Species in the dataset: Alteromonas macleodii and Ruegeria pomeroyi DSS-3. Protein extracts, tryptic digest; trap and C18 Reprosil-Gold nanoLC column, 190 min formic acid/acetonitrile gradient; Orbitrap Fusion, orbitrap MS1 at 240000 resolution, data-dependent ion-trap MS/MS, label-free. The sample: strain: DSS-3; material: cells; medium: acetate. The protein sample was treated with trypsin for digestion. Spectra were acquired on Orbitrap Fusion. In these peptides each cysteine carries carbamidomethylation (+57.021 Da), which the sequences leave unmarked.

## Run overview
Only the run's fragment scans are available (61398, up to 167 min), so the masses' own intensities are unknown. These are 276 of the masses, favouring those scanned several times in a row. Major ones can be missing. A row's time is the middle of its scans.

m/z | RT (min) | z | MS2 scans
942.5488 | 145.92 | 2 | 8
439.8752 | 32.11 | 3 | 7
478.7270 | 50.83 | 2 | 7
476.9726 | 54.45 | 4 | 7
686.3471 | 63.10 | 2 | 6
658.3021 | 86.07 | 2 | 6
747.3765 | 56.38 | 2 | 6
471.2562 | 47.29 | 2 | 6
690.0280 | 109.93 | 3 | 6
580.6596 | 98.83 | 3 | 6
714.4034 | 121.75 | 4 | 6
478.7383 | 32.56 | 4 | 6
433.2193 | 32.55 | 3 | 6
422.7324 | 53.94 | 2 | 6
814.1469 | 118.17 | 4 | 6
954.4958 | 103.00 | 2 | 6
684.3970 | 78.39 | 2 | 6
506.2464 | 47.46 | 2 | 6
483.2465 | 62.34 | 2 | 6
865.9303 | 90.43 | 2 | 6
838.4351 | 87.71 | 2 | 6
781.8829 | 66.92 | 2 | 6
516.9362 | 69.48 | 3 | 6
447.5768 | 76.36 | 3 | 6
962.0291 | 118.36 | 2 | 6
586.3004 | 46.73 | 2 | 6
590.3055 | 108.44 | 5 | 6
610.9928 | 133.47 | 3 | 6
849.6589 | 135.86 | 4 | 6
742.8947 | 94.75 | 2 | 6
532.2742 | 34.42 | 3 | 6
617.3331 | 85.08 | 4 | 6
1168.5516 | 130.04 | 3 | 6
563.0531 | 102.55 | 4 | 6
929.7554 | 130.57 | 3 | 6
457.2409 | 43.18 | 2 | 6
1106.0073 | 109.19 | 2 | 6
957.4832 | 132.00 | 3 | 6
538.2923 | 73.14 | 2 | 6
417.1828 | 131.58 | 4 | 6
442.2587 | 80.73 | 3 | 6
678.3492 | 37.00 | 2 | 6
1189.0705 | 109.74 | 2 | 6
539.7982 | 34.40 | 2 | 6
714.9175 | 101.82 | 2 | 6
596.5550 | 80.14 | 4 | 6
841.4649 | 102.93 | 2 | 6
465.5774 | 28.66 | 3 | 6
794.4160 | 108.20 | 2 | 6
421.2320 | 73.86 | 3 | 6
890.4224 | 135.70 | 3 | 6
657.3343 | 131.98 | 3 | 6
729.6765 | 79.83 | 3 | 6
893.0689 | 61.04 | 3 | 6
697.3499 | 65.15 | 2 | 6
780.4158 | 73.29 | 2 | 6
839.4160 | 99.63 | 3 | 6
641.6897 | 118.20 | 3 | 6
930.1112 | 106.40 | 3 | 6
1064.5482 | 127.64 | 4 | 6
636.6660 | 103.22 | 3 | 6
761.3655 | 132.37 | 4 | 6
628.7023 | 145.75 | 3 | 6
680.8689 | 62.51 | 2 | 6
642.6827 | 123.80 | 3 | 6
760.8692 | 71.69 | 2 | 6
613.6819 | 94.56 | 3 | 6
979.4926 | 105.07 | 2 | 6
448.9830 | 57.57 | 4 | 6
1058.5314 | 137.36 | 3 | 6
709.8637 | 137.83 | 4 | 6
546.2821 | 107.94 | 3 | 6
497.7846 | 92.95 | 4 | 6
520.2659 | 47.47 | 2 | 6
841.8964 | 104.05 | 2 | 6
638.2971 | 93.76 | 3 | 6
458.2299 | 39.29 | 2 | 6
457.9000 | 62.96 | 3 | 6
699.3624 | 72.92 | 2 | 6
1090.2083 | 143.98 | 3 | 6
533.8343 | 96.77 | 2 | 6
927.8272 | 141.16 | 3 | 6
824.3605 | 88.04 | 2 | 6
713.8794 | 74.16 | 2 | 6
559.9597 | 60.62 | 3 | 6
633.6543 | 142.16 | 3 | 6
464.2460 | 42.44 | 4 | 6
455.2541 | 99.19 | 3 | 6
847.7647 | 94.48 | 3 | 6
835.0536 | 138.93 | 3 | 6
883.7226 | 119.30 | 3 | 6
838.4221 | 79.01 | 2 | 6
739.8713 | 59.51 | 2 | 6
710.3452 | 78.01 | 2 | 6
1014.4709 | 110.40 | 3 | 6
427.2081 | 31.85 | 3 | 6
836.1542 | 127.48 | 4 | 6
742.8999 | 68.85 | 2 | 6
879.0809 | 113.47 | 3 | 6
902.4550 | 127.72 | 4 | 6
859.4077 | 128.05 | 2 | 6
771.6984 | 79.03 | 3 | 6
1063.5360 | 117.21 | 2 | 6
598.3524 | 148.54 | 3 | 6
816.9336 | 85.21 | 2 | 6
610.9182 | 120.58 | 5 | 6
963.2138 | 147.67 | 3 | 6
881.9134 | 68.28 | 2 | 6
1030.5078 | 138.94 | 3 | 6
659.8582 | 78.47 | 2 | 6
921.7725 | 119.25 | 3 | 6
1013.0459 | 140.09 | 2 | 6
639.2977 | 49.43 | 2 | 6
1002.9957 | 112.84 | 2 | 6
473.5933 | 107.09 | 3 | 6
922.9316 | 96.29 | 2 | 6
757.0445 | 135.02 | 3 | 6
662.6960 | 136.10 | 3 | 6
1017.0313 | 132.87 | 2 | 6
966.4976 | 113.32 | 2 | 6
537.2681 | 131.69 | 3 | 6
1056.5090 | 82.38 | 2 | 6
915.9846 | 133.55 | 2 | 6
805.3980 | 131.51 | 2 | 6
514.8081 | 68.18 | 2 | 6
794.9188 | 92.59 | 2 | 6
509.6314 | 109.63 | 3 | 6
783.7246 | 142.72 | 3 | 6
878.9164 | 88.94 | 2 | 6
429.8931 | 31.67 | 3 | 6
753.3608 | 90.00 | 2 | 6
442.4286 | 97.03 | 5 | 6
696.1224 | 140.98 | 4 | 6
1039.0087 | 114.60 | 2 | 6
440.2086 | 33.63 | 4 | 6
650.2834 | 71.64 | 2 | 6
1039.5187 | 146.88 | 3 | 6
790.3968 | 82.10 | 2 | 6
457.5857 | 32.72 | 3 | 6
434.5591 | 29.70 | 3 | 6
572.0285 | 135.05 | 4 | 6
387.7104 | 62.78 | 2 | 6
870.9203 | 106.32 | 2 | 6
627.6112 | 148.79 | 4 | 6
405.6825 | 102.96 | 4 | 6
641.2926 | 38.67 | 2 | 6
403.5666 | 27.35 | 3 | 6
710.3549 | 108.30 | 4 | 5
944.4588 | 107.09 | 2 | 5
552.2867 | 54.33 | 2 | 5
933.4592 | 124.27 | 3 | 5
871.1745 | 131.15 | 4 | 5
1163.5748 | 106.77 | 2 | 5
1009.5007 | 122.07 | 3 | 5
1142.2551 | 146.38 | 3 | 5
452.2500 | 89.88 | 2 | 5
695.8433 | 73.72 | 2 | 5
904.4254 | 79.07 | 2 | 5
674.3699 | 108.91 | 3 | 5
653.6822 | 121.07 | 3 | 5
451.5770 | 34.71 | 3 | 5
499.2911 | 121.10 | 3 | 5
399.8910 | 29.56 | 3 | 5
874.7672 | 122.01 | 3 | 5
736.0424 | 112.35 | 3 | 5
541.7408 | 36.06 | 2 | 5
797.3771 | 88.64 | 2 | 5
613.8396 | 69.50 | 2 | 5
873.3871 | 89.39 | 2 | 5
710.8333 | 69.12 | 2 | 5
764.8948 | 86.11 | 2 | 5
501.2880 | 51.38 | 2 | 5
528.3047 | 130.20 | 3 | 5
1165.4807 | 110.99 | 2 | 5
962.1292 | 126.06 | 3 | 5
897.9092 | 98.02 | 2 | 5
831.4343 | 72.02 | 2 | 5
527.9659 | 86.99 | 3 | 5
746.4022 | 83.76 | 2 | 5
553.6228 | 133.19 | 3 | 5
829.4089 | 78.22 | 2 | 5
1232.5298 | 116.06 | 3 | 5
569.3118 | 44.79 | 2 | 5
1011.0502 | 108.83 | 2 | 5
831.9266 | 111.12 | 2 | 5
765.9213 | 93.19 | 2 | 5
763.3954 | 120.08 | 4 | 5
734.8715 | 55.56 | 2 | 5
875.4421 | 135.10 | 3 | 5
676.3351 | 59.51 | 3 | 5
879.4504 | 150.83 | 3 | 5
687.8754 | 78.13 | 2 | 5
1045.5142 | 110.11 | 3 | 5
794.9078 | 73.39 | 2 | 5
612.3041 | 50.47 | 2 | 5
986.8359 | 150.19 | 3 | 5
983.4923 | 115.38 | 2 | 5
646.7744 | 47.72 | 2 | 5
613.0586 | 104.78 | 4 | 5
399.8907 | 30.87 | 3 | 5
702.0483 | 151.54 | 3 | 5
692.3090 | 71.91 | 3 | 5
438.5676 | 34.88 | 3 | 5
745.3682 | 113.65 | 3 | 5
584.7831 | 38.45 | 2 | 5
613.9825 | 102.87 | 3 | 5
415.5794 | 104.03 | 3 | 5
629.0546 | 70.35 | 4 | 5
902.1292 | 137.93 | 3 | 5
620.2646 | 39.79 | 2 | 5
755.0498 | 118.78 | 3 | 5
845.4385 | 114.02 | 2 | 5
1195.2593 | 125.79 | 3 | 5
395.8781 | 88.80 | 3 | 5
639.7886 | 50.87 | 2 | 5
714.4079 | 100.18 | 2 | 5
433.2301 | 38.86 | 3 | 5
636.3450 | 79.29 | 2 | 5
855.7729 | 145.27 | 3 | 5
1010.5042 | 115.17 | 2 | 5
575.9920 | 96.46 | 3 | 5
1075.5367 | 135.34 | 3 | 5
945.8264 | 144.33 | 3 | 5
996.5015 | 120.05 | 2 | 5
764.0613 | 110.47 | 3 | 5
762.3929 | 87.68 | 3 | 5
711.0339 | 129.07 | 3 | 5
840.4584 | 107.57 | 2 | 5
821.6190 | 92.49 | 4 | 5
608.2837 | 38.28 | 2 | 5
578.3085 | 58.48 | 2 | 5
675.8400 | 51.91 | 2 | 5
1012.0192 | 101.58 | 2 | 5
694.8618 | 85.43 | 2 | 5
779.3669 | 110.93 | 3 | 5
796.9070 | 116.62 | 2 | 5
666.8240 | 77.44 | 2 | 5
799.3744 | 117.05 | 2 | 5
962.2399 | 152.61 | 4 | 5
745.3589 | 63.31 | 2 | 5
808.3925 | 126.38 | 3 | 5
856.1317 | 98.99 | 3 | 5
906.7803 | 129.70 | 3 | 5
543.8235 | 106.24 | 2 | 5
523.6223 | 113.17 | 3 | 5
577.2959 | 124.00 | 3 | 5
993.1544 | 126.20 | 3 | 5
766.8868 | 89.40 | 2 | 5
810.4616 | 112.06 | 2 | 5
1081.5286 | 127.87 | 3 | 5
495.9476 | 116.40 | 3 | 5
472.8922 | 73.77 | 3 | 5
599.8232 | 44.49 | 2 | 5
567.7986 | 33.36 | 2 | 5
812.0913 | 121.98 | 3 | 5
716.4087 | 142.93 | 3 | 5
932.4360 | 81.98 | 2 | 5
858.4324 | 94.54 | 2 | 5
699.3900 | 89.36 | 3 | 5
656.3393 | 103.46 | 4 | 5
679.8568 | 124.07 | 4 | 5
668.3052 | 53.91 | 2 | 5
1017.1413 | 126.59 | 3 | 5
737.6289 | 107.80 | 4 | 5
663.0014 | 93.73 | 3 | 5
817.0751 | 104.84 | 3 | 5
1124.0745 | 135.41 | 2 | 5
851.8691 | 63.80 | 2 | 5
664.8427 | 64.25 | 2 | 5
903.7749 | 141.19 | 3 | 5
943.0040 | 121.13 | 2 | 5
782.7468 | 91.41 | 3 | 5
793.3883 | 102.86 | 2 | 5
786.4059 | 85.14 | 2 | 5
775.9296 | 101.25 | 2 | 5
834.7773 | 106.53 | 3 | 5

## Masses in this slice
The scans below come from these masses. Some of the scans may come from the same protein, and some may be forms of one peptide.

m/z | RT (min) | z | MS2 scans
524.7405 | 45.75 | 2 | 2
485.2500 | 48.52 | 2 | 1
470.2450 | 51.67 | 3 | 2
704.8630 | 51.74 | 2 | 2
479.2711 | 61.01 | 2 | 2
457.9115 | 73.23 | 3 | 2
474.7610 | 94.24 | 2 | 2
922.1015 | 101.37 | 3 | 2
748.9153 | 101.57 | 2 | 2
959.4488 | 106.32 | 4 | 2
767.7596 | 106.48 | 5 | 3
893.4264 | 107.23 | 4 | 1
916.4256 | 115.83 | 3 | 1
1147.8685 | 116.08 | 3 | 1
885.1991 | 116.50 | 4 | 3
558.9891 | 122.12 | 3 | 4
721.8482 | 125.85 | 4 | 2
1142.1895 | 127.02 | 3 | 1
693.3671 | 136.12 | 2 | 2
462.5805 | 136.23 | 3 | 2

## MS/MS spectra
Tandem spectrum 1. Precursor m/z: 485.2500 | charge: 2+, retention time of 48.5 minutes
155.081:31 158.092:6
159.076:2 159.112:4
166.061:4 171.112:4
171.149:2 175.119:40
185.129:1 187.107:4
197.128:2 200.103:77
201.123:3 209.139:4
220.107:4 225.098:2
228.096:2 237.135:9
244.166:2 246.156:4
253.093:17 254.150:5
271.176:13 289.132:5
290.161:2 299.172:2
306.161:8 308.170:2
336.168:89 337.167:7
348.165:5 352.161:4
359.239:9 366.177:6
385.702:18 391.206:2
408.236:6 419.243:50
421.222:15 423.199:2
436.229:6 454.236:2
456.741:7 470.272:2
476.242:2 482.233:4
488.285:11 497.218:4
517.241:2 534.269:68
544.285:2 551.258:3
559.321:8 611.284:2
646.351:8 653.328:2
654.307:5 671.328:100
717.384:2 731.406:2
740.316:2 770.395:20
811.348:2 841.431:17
Potential peptides:
- GAAVHDLMR	99%
Peak assignments:
y1-NH3 158.09
int(AV) 171.11
y1 175.12
b3 200.10
int(VH-CO) 209.14
int(HD-CO) 225.10
int(VH) 237.14
int(HD) 253.09
a4 271.18
y2-NH3 289.13
b4 299.17
y2 306.16
int(AVH) 308.17
y5 2+ 336.17
int(VHD) 352.16
int(HDL) 366.18
y6 2+ 385.70
a5 408.24
y3 419.24
y7 2+ 421.22
int(AVHD) 423.20
b5 436.23
y8 2+ 456.74
precursor-H2O 2+ 476.24
int(HDLM) 497.22
y4-NH3 517.24
y4 534.27
b6 551.26
y5-NH3 654.31
y5 671.33
y6 770.40
y7 841.43
Another precursor seems to contribute: GTSHVEEASAEIAR (3+, m/z 486.24): b2 159.08, y2 246.16, y3 359.24, b5 482.23, y4 488.29, y5 559.32, y6 646.35, y7 717.38, b7 740.32

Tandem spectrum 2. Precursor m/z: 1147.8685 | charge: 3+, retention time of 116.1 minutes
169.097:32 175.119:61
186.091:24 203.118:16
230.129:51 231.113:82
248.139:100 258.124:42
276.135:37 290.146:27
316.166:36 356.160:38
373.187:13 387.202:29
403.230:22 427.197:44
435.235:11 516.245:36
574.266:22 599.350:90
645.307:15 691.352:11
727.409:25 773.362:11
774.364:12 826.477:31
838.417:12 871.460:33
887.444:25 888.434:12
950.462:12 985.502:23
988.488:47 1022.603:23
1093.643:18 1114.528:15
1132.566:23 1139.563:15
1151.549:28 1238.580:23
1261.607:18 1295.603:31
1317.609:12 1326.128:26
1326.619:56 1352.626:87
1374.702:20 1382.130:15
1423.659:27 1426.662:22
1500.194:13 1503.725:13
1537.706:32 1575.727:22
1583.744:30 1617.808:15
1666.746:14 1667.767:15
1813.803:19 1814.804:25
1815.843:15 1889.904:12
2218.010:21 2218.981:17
Potential peptides:
- QFPAFAEPSLHGQAFFENAGGSYTCQPVIDR	99%
Peak assignments:
int(PA) 169.10
y1 175.12
a2 248.14
b2-H2O 258.12
b2 276.14
y2 290.15
int(FPA) 316.17
b3-NH3 356.16
b3 373.19
int(PAFA) 387.20
y3 403.23
b4-NH3 427.20
int(PSLH) 435.24
int(PAFAE) 516.25
b5-NH3 574.27
y5 599.35
b6-NH3 645.31
y6 727.41
b7-H2O 773.36
y7 887.44
b8 888.43
y8 988.49
y9 1151.55
y10 1238.58
y11 1295.60
y24-NH3 2+ 1317.61
y24 2+ 1326.13
y24 2+ 13C 1326.62
y12 1352.63
y25-NH3 2+ 1382.13
y13 1423.66
y14 1537.71
y29 2+ 1583.74
y15 1666.75
y16 1813.80
y16 13C 1814.80

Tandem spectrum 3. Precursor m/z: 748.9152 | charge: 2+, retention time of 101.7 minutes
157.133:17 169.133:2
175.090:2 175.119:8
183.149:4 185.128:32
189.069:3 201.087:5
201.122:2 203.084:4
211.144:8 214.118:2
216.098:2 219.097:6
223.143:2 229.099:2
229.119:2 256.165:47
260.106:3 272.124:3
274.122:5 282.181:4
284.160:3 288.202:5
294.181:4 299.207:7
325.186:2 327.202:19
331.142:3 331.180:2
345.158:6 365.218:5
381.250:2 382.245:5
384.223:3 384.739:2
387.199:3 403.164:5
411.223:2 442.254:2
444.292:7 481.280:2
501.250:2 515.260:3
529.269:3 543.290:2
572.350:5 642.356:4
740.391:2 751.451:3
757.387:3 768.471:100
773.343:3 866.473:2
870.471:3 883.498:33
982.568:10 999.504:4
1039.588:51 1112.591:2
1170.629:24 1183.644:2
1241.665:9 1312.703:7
Potential peptides:
- ALAAMGVDPVQGVLR	99%
Peak assignments:
a2 157.13
int(AM-CO) 175.09
y1 175.12
b2 185.13
int(MG) 189.07
int(AM) 203.08
b3 256.17
int(AMG) 260.11
int(GVD) 272.12
int(AAM) 274.12
y2 288.20
a4 299.21
int(PVQ) 325.19
b4 327.20
int(AAMG) 331.14
int(VQGV) 384.22
y7 2+ 384.74
int(MGVD) 403.16
int(VDPV) 411.22
y8 2+ 442.25
y4 444.29
int(PVQGV) 481.28
b6 515.26
y5 572.35
y7-NH3 751.45
y7 768.47
y8-NH3 866.47
y8 883.50
y9 982.57
y10 1039.59
y11 1170.63
y12 1241.67
y13 1312.70

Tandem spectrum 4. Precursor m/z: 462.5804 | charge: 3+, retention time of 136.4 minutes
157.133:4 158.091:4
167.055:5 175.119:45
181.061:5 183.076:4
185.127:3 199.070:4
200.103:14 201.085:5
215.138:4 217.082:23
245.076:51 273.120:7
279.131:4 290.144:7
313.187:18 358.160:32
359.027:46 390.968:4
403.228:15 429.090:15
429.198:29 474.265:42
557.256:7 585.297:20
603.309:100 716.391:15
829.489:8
Potential peptides:
- DEIAQLIEALDR	99%
Peak assignments:
int(IA-CO) 157.13
y1-NH3 158.09
y1 175.12
int(EA-H2O) 183.08
int(IA) 185.13
int(AQ) 200.10
int(EA) 201.09
a2 217.08
b2 245.08
y2-NH3 273.12
y2 290.14
int(IAQ) 313.19
b3 358.16
y3 403.23
b4 429.20
y4 474.27
b5 557.26
y5-H2O 585.30
y5 603.31
y6 716.39

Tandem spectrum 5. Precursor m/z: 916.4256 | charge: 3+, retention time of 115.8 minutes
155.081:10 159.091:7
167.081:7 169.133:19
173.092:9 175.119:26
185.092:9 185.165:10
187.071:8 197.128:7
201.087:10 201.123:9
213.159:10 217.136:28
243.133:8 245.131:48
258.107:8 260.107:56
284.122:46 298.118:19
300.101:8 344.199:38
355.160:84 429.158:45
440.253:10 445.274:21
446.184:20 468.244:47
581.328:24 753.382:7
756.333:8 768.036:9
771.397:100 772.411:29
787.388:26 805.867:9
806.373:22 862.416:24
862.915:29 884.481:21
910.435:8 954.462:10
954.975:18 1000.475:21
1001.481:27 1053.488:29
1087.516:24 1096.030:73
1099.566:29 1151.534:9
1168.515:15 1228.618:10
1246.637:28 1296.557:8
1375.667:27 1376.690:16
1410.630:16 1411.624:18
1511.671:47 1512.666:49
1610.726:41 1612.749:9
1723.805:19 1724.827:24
Potential peptides:
- (pyro)-QWMQPGEAIIVTNQDHEANSGPWR	99%
Peak assignments:
W immonium 159.09
y1 175.12
int(GEA) 258.11
int(PGE) 284.12
b2 298.12
int(PGEA) 355.16
b3 429.16
int(WMQ) 446.18
int(PGEAI) 468.24
int(PGEAII) 581.33
y13 2+ 756.33
y7 787.39
y14 2+ 805.87
y15 2+ 862.42
y15 2+ 13C 862.92
precursor-H2O 3+ 910.44
y17 2+ 954.46
y9 1053.49
y20-NH3 2+ 1087.52
y20 2+ 1096.03
y21-NH3 2+ 1151.53
y10 1168.52
y11 1296.56
y12 1410.63
y12 13C 1411.62
y13 1511.67
y13 13C 1512.67
y14 1610.73
y15 1723.81
Another precursor seems to contribute: LMVLEFSQLPNDGLQK (2+, m/z 916.48): b2 245.13, b3 344.20, y4 445.27, y7 771.40, y8 884.48, y10 1099.57, y11 1246.64

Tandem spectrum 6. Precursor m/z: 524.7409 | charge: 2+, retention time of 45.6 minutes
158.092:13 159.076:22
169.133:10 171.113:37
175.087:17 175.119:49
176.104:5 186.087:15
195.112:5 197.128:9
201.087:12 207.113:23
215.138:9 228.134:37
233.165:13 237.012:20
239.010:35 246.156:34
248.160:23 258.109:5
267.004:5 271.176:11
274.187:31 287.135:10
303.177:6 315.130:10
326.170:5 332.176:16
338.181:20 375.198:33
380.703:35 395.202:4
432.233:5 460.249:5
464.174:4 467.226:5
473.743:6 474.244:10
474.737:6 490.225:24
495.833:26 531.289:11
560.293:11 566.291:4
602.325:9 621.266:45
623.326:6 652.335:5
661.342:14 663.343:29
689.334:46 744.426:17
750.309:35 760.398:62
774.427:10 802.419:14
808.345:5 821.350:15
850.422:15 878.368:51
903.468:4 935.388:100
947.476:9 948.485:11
Potential peptides:
- LGGAEMDEAR	99%
Peak assignments:
y1-NH3 158.09
b2 171.11
y1 175.12
int(GGA) 186.09
b3 228.13
y2 246.16
int(GAE) 258.11
int(GGAE) 315.13
y3 375.20
y4 490.23
y5 621.27
y6 750.31
y7 821.35
y8 878.37
y9 935.39

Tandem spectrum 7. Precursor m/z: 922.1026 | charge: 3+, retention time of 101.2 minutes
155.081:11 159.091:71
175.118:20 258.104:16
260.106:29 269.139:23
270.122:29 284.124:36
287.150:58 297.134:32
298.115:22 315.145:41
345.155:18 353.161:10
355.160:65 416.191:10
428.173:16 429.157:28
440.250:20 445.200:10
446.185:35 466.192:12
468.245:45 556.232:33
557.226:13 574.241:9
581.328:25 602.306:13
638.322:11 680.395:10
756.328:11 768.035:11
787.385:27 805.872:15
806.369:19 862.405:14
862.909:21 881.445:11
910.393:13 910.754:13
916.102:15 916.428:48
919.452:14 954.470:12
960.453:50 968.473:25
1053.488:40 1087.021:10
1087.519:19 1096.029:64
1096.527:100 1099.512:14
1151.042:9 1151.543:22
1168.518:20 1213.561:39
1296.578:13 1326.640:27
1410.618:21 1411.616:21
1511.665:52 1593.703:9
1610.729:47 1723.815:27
Against scan 5, this peptide measures about 17.03 Da heavier. Shared peaks include scan 5's y13, y13 2+, y14, y14 2+, y15, y15 2+, y17 2+ and y20 2+. Moved by the same mass: scan 5's b2 to 315.15, b3 to 446.19.
Potential peptides:
- QWMQPGEAIIVTNQDHEANSGPWR	99%
Peak assignments:
int(PG) 155.08
W immonium 159.09
y1 175.12
int(MQ) 260.11
int(PGE) 284.12
a2 287.15
b2-H2O 297.13
b2-NH3 298.12
b2 315.15
int(PGEA) 355.16
b3-H2O 428.17
b3-NH3 429.16
b3 446.19
int(PGEAI) 468.25
b4-H2O 556.23
b4-NH3 557.23
b4 574.24
int(PGEAII) 581.33
y5 602.31
y13 2+ 756.33
y7 787.39
y14 2+ 805.87
y14 2+ 13C 806.37
y15 2+ 862.41
y15 2+ 13C 862.91
b8-H2O 910.39
precursor-H2O 3+ 916.10
y8 916.43
y17 2+ 954.47
y9 1053.49
y20-H2O 2+ 1087.02
y20-NH3 2+ 1087.52
y20 2+ 1096.03
y20 2+ 13C 1096.53
y21-H2O 2+ 1151.04
y21-NH3 2+ 1151.54
y10 1168.52
y11 1296.58
y12 1410.62
y12 13C 1411.62
y13 1511.67
y14-NH3 1593.70
y14 1610.73
y15 1723.82
Another precursor seems to contribute: SSSAWLNMSSGVYTAQR (2+, m/z 922.93): y5 638.32, y8 881.45, y11 1213.56, y12 1326.64

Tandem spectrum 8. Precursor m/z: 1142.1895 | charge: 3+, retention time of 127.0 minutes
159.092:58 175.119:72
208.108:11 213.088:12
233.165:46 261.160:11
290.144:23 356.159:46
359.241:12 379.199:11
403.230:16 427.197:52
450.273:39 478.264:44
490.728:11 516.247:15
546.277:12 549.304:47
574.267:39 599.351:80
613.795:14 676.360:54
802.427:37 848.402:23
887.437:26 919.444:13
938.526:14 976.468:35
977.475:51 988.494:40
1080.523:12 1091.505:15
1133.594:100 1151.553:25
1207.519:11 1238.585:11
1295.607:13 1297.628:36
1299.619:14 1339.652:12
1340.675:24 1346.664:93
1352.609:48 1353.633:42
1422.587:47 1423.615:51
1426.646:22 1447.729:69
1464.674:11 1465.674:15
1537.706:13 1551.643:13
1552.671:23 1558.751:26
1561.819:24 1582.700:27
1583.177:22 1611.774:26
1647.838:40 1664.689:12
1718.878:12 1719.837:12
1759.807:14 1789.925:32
Compared with scan 2, this peptide measures about 17.04 Da lighter. Shared peaks include that scan's y3, y5, y7, y8, y9, y10, y11 and y14. Moved by the same mass: that scan's b3 to 356.16.
Potential peptides:
- (pyro)-QFPAFAEPSLHGQAFFENAGGSYTCQPVIDR	99%
Peak assignments:
y1 175.12
y2 290.14
b3 356.16
y3 403.23
b4 427.20
int(PAFAE) 516.25
b5 574.27
y5 599.35
y7 887.44
y8 988.49
y9 1151.55
y10 1238.59
y11 1295.61
b14 1464.67
b14 13C 1465.67
y14 1537.71
b15 1611.77
Another precursor seems to contribute: FLPDVDRPNEGVFAWQESEDDGAGDWMALR (3+, m/z 1141.51): b2 261.16, y3 359.24, y5 676.36, y8 919.44, y9 976.47, y13 1422.59, y14 1551.64

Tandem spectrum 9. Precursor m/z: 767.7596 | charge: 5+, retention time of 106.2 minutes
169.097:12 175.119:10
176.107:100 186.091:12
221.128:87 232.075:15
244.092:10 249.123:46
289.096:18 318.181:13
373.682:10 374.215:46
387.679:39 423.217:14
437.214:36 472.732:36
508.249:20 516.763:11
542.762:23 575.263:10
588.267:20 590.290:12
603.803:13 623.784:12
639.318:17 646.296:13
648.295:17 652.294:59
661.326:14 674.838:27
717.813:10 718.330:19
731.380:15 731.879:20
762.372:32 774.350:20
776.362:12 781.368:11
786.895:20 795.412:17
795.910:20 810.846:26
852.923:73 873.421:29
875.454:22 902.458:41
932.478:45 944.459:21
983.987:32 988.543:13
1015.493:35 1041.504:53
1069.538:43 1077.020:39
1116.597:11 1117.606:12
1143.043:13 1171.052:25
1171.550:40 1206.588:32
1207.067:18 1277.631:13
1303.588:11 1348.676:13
Potential peptides:
- FTPAGPDHAQVAACAGMADYVDQLAAHHGITATDAAGR	99%
Peak assignments:
int(PA) 169.10
y1 175.12
a2 221.13
int(AC) 232.08
int(DQ) 244.09
b2 249.12
int(CAG) 289.10
a3 318.18
y4 374.22
y6 590.29
y12 2+ 603.80
y13 2+ 639.32
y7 661.33
y14 2+ 674.84
y15 2+ 731.38
y15 2+ 13C 731.88
y8 762.37
y16-NH3 2+ 786.90
y16 2+ 795.41
y16 2+ 13C 795.91
y17 2+ 852.92
y9 875.45
y18 2+ 902.46
y10 932.48
y19 2+ 983.99
y20 2+ 1041.50
y11 1069.54
y21 2+ 1077.02
y23 2+ 1171.05
y23 2+ 13C 1171.55
y12 1206.59
y13 1277.63
y14 1348.68

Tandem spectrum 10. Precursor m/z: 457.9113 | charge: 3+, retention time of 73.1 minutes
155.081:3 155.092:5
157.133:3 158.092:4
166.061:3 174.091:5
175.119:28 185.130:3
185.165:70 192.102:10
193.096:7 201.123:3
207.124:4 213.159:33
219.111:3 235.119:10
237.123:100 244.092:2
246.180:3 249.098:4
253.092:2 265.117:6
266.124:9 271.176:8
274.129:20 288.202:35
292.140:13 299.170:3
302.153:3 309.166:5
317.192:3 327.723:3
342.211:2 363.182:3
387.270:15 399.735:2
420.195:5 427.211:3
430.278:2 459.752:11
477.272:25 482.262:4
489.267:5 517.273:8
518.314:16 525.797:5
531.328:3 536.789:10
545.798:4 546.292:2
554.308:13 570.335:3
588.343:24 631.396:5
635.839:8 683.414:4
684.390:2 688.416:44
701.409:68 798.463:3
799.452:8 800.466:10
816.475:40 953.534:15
Potential peptides:
- TYGPHQGLMVIR	99%
Peak assignments:
int(GP) 155.08
y1-NH3 158.09
y1 175.12
int(VI-CO) 185.17
int(PH-CO) 207.12
int(VI) 213.16
int(PH) 235.12
a2 237.12
b2 265.12
int(HQ) 266.12
y2-NH3 271.18
y2 288.20
int(GPH) 292.14
int(QGL) 299.17
int(GLM) 302.15
y3 387.27
int(GPHQ) 420.20
y8 2+ 477.27
y4 518.31
y9 2+ 525.80
y10-NH3 2+ 545.80
y10 2+ 554.31
y5 631.40
y11 2+ 635.84
y6 688.42
y7-NH3 799.45
y7 816.48
y8 953.53

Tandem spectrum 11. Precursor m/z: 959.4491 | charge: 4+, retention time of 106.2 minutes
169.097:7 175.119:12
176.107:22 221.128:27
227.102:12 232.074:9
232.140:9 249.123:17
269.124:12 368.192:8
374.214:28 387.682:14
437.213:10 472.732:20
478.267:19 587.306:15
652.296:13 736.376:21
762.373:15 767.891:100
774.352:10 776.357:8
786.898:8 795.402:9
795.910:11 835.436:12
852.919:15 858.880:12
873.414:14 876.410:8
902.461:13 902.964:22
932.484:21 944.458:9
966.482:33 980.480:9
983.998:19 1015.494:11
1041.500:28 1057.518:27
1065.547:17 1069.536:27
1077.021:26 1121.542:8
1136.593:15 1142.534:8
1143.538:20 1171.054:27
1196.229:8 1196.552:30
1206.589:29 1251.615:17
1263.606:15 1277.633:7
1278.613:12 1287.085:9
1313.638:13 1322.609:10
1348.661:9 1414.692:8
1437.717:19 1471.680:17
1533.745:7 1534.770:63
Same neutral mass as scan 9, in a different charge state and at about the same time. Shared peaks include scan 9's y14, y16 2+, y17 2+, y18 2+, y19 2+, y20 2+, y21 2+ and y23 2+.
Potential peptides:
- FTPAGPDHAQVAACAGMADYVDQLAAHHGITATDAAGR	99%
Peak assignments:
y1 175.12
a2 221.13
y2 232.14
b2 249.12
y4 374.21
y8 762.37
b16 2+ 776.36
y16-NH3 2+ 786.90
y16 2+ 795.40
y16 2+ 13C 795.91
y17 2+ 852.92
b9-H2O 876.41
y18 2+ 902.46
y18 2+ 13C 902.96
y10 932.48
y19 2+ 984.00
y20 2+ 1041.50
y11 1069.54
y21 2+ 1077.02
b11 1121.54
y22 2+ 1142.53
y23 2+ 1171.05
y36 3+ 1196.23
y12 1206.59
b13 1263.61
y13 1277.63
y14 1348.66
b29-H2O 2+ 1471.68
Another precursor seems to contribute: GNFEGYDAVMVTQNFAR (2+, m/z 959.94): y6 736.38, y7 835.44, y8 966.48, y9 1065.55, y10 1136.59, y11 1251.62

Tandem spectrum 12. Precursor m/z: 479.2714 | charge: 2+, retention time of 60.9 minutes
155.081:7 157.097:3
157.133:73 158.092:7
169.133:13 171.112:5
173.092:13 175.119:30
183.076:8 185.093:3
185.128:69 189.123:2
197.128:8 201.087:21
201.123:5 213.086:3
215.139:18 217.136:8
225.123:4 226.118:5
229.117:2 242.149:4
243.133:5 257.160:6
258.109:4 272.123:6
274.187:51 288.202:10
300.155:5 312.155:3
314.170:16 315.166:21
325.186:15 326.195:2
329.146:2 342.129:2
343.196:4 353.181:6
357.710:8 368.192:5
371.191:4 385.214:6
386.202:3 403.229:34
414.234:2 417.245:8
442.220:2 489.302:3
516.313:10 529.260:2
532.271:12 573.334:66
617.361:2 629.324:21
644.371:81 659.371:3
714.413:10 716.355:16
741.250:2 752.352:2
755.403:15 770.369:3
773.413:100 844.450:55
Potential peptides:
- LAEAGIEVR	99%
Peak assignments:
a2 157.13
y1-NH3 158.09
int(GI) 171.11
int(AE-CO) 173.09
y1 175.12
int(AE-H2O) 183.08
b2 185.13
int(AE) 201.09
int(EV-CO) 201.12
int(EV) 229.12
int(AGI) 242.15
y2-NH3 257.16
int(EAG) 258.11
int(AEA) 272.12
y2 274.19
int(GIE) 300.16
b3 314.17
int(AEAG) 329.15
int(EAGI) 371.19
y3-NH3 386.20
y3 403.23
y4 516.31
y5 573.33
y6 644.37
y7-H2O 755.40
y7 773.41
y8 844.45
Another precursor seems to contribute: ELSPDELR (2+, m/z 479.75): b2 243.13, y2 288.20, y3 417.25, y4 532.27, y5 629.32, y6 716.36

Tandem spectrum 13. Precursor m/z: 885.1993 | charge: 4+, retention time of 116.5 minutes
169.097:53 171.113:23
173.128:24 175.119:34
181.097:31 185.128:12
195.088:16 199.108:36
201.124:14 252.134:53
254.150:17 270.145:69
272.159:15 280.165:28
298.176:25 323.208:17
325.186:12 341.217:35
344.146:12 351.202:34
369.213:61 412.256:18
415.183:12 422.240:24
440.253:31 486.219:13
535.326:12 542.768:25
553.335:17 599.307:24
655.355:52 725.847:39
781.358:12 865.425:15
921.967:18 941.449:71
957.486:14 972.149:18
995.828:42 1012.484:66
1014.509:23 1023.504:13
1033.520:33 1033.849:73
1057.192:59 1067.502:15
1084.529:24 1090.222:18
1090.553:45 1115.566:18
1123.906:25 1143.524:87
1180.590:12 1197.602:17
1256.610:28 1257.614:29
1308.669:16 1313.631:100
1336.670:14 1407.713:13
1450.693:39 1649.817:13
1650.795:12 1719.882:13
Potential peptides:
- APTVALAMNRPGEPVAAELAQHGIMAGGGDFYAVR	90%
Peak assignments:
b2 169.10
int(VA) 171.11
int(TV-CO) 173.13
y1 175.12
int(PT-H2O) 181.10
int(AL) 185.13
int(HG) 195.09
int(PT) 199.11
int(TV) 201.12
b3-H2O 252.13
int(TVA-H2O) 254.15
b3 270.15
int(TVA) 272.16
int(PTV-H2O) 280.17
int(PTV) 298.18
a4 341.22
b4-H2O 351.20
b4 369.21
a5 412.26
b5-H2O 422.24
b5 440.25
b6-H2O 535.33
b6 553.34
y5 655.36
y14 2+ 725.85
y15-NH3 2+ 781.36
y9 941.45
y28 3+ 972.15
y29 3+ 995.83
y10 1012.48
y30 3+ 1033.52
y30 3+ 13C 1033.85
y31 3+ 1057.19
y32 3+ 1090.22
y32 3+ 13C 1090.55
y22 2+ 1115.57
y33 3+ 1123.91
y11 1143.52
y12 1256.61
y12 13C 1257.61
b13 1308.67
y13 1313.63
y14 1450.69

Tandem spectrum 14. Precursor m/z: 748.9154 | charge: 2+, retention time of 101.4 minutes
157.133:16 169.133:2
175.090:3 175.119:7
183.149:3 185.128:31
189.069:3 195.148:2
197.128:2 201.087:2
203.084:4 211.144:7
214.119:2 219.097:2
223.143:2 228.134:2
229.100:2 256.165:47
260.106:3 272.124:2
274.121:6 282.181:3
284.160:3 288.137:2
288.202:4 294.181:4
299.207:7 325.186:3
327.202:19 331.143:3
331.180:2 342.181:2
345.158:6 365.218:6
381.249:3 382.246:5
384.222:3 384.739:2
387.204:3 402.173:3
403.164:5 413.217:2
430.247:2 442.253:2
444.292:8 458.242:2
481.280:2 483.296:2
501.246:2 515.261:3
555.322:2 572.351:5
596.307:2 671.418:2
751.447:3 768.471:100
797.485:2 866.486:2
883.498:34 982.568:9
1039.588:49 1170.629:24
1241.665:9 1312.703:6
Same precursor as scan 3 and at about the same time. Shared peaks include scan 3's y7 2+, y8, y8 2+, y9, y10, y11, y12 and y13.
Potential peptides:
- ALAAMGVDPVQGVLR	99%
Peak assignments:
a2 157.13
int(PV-CO) 169.13
int(AM-CO) 175.09
y1 175.12
b2 185.13
int(MG) 189.07
int(PV) 197.13
int(AM) 203.08
int(VQ) 228.13
b3 256.17
int(AMG) 260.11
int(GVD) 272.12
int(AAM) 274.12
int(MGV) 288.14
y2 288.20
a4 299.21
int(PVQ) 325.19
b4 327.20
int(AAMG) 331.14
int(VQGV) 384.22
y7 2+ 384.74
int(LAAM) 387.20
int(MGVD) 403.16
a5 430.25
y8 2+ 442.25
y4 444.29
b5 458.24
int(PVQGV) 481.28
b6 515.26
y5-NH3 555.32
y5 572.35
y6 671.42
y7-NH3 751.45
y7 768.47
y8 883.50
y9 982.57
y10 1039.59
y11 1170.63
y12 1241.67
y13 1312.70

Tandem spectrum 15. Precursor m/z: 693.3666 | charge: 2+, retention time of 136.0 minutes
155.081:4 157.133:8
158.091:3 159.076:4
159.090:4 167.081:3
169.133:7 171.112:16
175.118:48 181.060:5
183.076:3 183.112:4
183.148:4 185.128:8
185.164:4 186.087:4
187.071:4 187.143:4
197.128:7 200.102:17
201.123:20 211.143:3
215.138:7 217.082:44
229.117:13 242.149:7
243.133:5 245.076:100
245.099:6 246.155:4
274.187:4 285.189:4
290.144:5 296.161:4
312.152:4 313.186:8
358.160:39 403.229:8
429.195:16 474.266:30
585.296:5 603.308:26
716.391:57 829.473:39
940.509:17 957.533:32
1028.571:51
The same neutral mass as scan 4, in a different charge state and at about the same time. Shared peaks include that scan's b3, b4, y1, y2, y3, y4, y5 and y6.
Potential peptides:
- DEIAQLIEALDR	99%
Peak assignments:
int(IA-CO) 157.13
y1-NH3 158.09
y1 175.12
int(IA) 185.13
int(AQ) 200.10
int(LD-CO) 201.12
int(EI-CO) 215.14
a2 217.08
int(LD) 229.12
int(QL) 242.15
int(EI) 243.13
b2 245.08
y2 290.14
int(IAQ) 313.19
b3 358.16
y3 403.23
b4 429.20
y4 474.27
y5-H2O 585.30
y5 603.31
y6 716.39
y7 829.47
y8-NH3 940.51
y8 957.53
y9 1028.57

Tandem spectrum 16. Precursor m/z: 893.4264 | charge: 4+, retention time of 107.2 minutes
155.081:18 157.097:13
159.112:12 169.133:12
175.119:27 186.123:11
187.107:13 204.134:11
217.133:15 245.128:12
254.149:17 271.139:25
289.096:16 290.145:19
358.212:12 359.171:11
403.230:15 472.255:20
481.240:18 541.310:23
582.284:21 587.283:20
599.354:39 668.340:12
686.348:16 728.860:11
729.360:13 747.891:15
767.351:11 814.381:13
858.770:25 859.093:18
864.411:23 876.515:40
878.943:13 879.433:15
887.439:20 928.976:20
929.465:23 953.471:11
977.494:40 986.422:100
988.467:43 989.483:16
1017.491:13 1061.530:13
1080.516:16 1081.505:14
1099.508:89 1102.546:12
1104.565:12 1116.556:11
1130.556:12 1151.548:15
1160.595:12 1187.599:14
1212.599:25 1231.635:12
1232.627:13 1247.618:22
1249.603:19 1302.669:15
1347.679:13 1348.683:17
Potential peptides:
- KQFPAFAEPSLHGQAFFENAGGSYTCQPVIDR isolated at M+1	30%
- KQFPAFAEPSLHGQAFFEN(deam)AGGSYTCQPVIDR	10%
- KQFPAFAEPSLHGQ(deam)AFFENAGGSYTCQPVIDR	10%
Peak assignments for the first candidate:
y1 175.12
y2 290.15
y3 403.23
y5 599.35
b12-H2O 2+ 668.34
b16 2+ 878.94
y7 887.44
y9 1151.55

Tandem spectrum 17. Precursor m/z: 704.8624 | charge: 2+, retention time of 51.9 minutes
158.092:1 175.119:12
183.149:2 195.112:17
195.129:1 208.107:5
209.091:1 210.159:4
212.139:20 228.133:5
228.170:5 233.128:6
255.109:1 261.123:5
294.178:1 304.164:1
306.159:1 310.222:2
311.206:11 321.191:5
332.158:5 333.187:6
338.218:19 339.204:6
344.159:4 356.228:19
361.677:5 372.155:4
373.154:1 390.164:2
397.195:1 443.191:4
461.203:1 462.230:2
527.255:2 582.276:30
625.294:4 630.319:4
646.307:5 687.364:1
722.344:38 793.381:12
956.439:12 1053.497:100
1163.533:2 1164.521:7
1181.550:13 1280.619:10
Potential peptides:
- KVQPYAPYEASR	99%
Peak assignments:
y1-NH3 158.09
y1 175.12
b2-H2O 210.16
int(VQ) 228.13
b2 228.17
int(PY-CO) 233.13
int(PY) 261.12
int(PYA) 332.16
y3 333.19
b3-H2O 338.22
b3-NH3 339.20
b3 356.23
y6 2+ 361.68
int(PYE-H2O) 372.16
int(PYE) 390.16
y7 2+ 397.20
int(APYE) 461.20
y4 462.23
y9 2+ 527.26
y10-H2O 2+ 582.28
y5 625.29
y6 722.34
y7 793.38
y8 956.44
y9 1053.50
y10-NH3 1164.52
y10 1181.55
y11 1280.62

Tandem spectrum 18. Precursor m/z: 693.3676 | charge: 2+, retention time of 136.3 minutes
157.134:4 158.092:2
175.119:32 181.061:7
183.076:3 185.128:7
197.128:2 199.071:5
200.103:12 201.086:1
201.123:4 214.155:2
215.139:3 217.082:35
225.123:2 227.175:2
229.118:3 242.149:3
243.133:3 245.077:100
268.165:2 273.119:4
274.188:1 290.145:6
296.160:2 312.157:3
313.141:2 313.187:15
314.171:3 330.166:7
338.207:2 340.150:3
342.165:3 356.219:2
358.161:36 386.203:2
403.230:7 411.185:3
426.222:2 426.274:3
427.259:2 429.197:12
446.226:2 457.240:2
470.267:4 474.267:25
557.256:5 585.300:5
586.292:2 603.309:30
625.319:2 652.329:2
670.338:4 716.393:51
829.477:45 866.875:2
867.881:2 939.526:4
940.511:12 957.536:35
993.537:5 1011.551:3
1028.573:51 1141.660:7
The same neutral mass as scan 4, at another charge and at about the same time. The peaks in common include scan 4's b4, b5, y1, y2, y3, y4, y5 and y6.
Potential peptides:
- DEIAQLIEALDR	99%
Peak assignments:
int(IA-CO) 157.13
y1-NH3 158.09
y1 175.12
int(EA-H2O) 183.08
int(IA) 185.13
int(AQ) 200.10
int(EA) 201.09
int(LD-CO) 201.12
int(QL-CO) 214.16
int(EI-CO) 215.14
a2 217.08
int(EI-H2O) 225.12
int(LI) 227.18
int(LD) 229.12
int(QL) 242.15
int(EI) 243.13
b2 245.08
y2-NH3 273.12
y2 290.15
int(EIA-H2O) 296.16
int(IAQ) 313.19
int(EIA) 314.17
a3 330.17
int(LIE-H2O) 338.21
b3-H2O 340.15
int(LIE) 356.22
b3 358.16
y3-NH3 386.20
y3 403.23
b4-H2O 411.19
int(IAQL) 426.27
b4 429.20
y4-NH3 457.24
y8-H2O 2+ 470.27
y4 474.27
b5 557.26
y5-H2O 585.30
y5 603.31
b6-H2O 652.33
b6 670.34
y6 716.39
y7 829.48
y8-H2O 939.53
y8-NH3 940.51
y8 957.54
y9-NH3 1011.55
y9 1028.57
y10 1141.66

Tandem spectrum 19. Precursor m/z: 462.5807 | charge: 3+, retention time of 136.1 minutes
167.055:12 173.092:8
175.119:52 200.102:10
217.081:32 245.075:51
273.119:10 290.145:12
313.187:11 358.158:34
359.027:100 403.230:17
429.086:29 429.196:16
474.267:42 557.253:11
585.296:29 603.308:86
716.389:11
The same neutral mass as scan 18, at another charge and at about the same time. Recurring here: that scan's b4, b5, y1, y2, y3, y4, y5 and y6.
Potential peptides:
- DEIAQLIEALDR	99%
Peak assignments:
y1 175.12
int(AQ) 200.10
a2 217.08
b2 245.08
y2-NH3 273.12
y2 290.15
int(IAQ) 313.19
b3 358.16
y3 403.23
b4 429.20
y4 474.27
b5 557.25
y5-H2O 585.30
y5 603.31
y6 716.39

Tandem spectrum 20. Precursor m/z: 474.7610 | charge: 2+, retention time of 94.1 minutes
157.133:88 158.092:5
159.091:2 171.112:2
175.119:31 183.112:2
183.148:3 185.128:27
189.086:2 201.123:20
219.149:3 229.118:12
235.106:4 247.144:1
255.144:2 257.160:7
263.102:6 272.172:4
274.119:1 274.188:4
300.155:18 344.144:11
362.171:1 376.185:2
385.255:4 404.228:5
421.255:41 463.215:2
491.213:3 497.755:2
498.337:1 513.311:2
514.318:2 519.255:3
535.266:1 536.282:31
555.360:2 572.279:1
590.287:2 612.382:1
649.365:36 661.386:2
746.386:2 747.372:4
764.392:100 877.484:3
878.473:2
Potential peptides:
- ALDIDFVR	99%
Peak assignments:
a2 157.13
y1-NH3 158.09
y1 175.12
b2 185.13
int(LD-CO) 201.12
int(FV-CO) 219.15
int(LD) 229.12
int(DF-CO) 235.11
int(FV) 247.14
y2-NH3 257.16
int(DF) 263.10
y2 274.19
b3 300.16
int(DID) 344.14
int(DFV) 362.17
int(IDF) 376.19
y3-NH3 404.23
y3 421.26
int(DIDF) 491.21
y4-NH3 519.26
y4 536.28
y5 649.37
y6-H2O 746.39
y6-NH3 747.37
y6 764.39
y7 877.48

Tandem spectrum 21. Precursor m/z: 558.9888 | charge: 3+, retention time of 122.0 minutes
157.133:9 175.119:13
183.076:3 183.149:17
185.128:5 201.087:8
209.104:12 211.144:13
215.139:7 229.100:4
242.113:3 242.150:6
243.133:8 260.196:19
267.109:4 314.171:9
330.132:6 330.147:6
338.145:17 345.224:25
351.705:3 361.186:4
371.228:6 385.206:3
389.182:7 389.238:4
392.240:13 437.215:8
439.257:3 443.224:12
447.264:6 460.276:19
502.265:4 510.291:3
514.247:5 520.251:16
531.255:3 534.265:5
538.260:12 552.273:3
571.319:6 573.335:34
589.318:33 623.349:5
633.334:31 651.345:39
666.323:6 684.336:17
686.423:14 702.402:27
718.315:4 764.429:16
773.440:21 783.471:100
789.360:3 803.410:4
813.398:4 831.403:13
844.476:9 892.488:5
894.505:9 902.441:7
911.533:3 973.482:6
Potential peptides:
- AHEVTLLQPLLDAVR	99%
Peak assignments:
y1 175.12
b2 209.10
int(TL) 215.14
int(LQ) 242.15
int(HE) 267.11
b3 338.15
y3 345.22
y7 2+ 392.24
b4 437.22
int(PLLD) 439.26
y4-NH3 443.22
y8-H2O 2+ 447.26
int(PLLDA) 510.29
b5-H2O 520.25
b5 538.26
y5 573.34
a6 623.35
b6-H2O 633.33
b6 651.35
y6 686.42
b7 764.43
y7 783.47
b8 892.49
y8-NH3 894.51
y8 911.53
Another precursor seems to contribute: IPMTPSGFAALEAELK (3+, m/z 558.96): b2 211.14, y2 260.20, y3 389.24, y4 460.28, y5 589.32, b7 684.34, y6 702.40, y7 773.44, b8 831.40, y8 844.48, b9 902.44, b10 973.48

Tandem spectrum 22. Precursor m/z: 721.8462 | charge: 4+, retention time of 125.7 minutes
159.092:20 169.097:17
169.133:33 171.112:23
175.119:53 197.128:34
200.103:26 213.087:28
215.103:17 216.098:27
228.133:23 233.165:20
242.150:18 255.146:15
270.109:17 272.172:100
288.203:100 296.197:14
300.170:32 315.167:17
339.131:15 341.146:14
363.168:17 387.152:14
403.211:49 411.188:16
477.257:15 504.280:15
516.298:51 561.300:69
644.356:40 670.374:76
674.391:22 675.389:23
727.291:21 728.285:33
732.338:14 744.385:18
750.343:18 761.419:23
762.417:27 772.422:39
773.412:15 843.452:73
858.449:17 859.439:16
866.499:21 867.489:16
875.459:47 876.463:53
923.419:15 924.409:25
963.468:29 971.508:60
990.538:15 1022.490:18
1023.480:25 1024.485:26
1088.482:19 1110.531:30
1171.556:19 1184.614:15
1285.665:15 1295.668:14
Potential peptides: unknown

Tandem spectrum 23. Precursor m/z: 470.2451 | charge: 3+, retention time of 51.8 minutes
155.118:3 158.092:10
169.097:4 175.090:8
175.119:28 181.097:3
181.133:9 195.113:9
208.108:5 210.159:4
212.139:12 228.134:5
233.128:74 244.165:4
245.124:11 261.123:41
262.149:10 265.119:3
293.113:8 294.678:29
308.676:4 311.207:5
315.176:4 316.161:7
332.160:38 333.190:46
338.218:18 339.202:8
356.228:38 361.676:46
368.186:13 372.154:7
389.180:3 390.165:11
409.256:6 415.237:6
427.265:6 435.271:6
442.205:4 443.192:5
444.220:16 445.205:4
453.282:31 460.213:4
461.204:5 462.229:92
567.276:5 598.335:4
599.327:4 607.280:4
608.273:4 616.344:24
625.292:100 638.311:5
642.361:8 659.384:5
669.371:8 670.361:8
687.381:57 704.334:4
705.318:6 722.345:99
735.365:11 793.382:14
The same neutral mass as scan 17, in a different charge state and at about the same time. Recurring here: that scan's b3, y1, y3, y4, y5, y6, y6 2+ and y7.
Potential peptides:
- KVQPYAPYEASR	99%
Peak assignments:
y1-NH3 158.09
int(AP) 169.10
y1 175.12
b2-H2O 210.16
int(VQ) 228.13
int(PY-CO) 233.13
y2-NH3 245.12
int(PY) 261.12
y2 262.15
int(YE-CO) 265.12
int(YE) 293.11
b5 2+ 308.68
y3-H2O 315.18
y3-NH3 316.16
int(PYA) 332.16
y3 333.19
b3-H2O 338.22
b3-NH3 339.20
b3 356.23
y6 2+ 361.68
int(PYE-H2O) 372.15
int(QPY) 389.18
int(PYE) 390.17
b4-H2O 435.27
y4-H2O 444.22
y4-NH3 445.21
b4 453.28
int(APYE) 461.20
y4 462.23
b5-H2O 598.34
y5-H2O 607.28
b5 616.34
y5 625.29
a6 659.38
b6-H2O 669.37
b6 687.38
y6-H2O 704.33
y6-NH3 705.32
y6 722.35
y7 793.38

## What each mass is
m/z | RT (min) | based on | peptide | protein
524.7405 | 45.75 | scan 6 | LGGAEMDEAR | Aminotransferase, class V (Q5LS54)
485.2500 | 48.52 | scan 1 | GAAVHDLMR | Aminotransferase, class V (Q5LS54)
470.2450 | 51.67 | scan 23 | KVQPYAPYEASR | Aminotransferase, class V (Q5LS54)
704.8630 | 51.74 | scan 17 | KVQPYAPYEASR | Aminotransferase, class V (Q5LS54)
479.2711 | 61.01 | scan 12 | LAEAGIEVR | Aminotransferase, class V (Q5LS54)
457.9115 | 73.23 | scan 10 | TYGPHQGLMVIR | Aminotransferase, class V (Q5LS54)
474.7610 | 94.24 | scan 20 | ALDIDFVR | Aminotransferase, class V (Q5LS54)
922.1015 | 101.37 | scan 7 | QWMQPGEAIIVTNQDHEANSGPWR | Aminotransferase, class V (Q5LS54)
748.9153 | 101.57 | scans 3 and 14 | ALAAMGVDPVQGVLR | Aminotransferase, class V (Q5LS54)
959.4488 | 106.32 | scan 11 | FTPAGPDHAQVAACAGMADYVDQLAAHHGITATDAAGR | Aminotransferase, class V (Q5LS54)
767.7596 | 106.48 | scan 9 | FTPAGPDHAQVAACAGMADYVDQLAAHHGITATDAAGR | Aminotransferase, class V (Q5LS54)
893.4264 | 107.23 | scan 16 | KQFPAFAEPSLHGQAFFENAGGSYTCQPVIDR isolated at M+1 (only a guess) | Aminotransferase, class V (Q5LS54), if the peptide is right
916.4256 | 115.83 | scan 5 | (pyro)-QWMQPGEAIIVTNQDHEANSGPWR | Aminotransferase, class V (Q5LS54)
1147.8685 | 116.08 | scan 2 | QFPAFAEPSLHGQAFFENAGGSYTCQPVIDR | Aminotransferase, class V (Q5LS54)
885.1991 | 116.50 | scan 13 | APTVALAMNRPGEPVAAELAQHGIMAGGGDFYAVR | Aminotransferase, class V (Q5LS54)
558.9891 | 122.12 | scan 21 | AHEVTLLQPLLDAVR | Aminotransferase, class V (Q5LS54)
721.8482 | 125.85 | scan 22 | unlabelled | -
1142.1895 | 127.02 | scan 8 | (pyro)-QFPAFAEPSLHGQAFFENAGGSYTCQPVIDR | Aminotransferase, class V (Q5LS54)
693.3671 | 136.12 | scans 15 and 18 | DEIAQLIEALDR | Aminotransferase, class V (Q5LS54)
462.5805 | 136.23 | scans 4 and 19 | DEIAQLIEALDR | Aminotransferase, class V (Q5LS54)

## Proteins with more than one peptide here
- Scans 1, 2, 3, 4, 5, 6, 7, 8, 9, 10, 11, 12, 13, 14, 15, 17, 18, 19, 20, 21 and 23: 13 peptides of Aminotransferase, class V (SPO1916, Q5LS54). These scans cover residues 2-9, 11-41, 50-71, 104-127, 129-137, 223-234, 257-318, 335-384 and 394-405 of its 407 residues. Scan 16 may belong here too.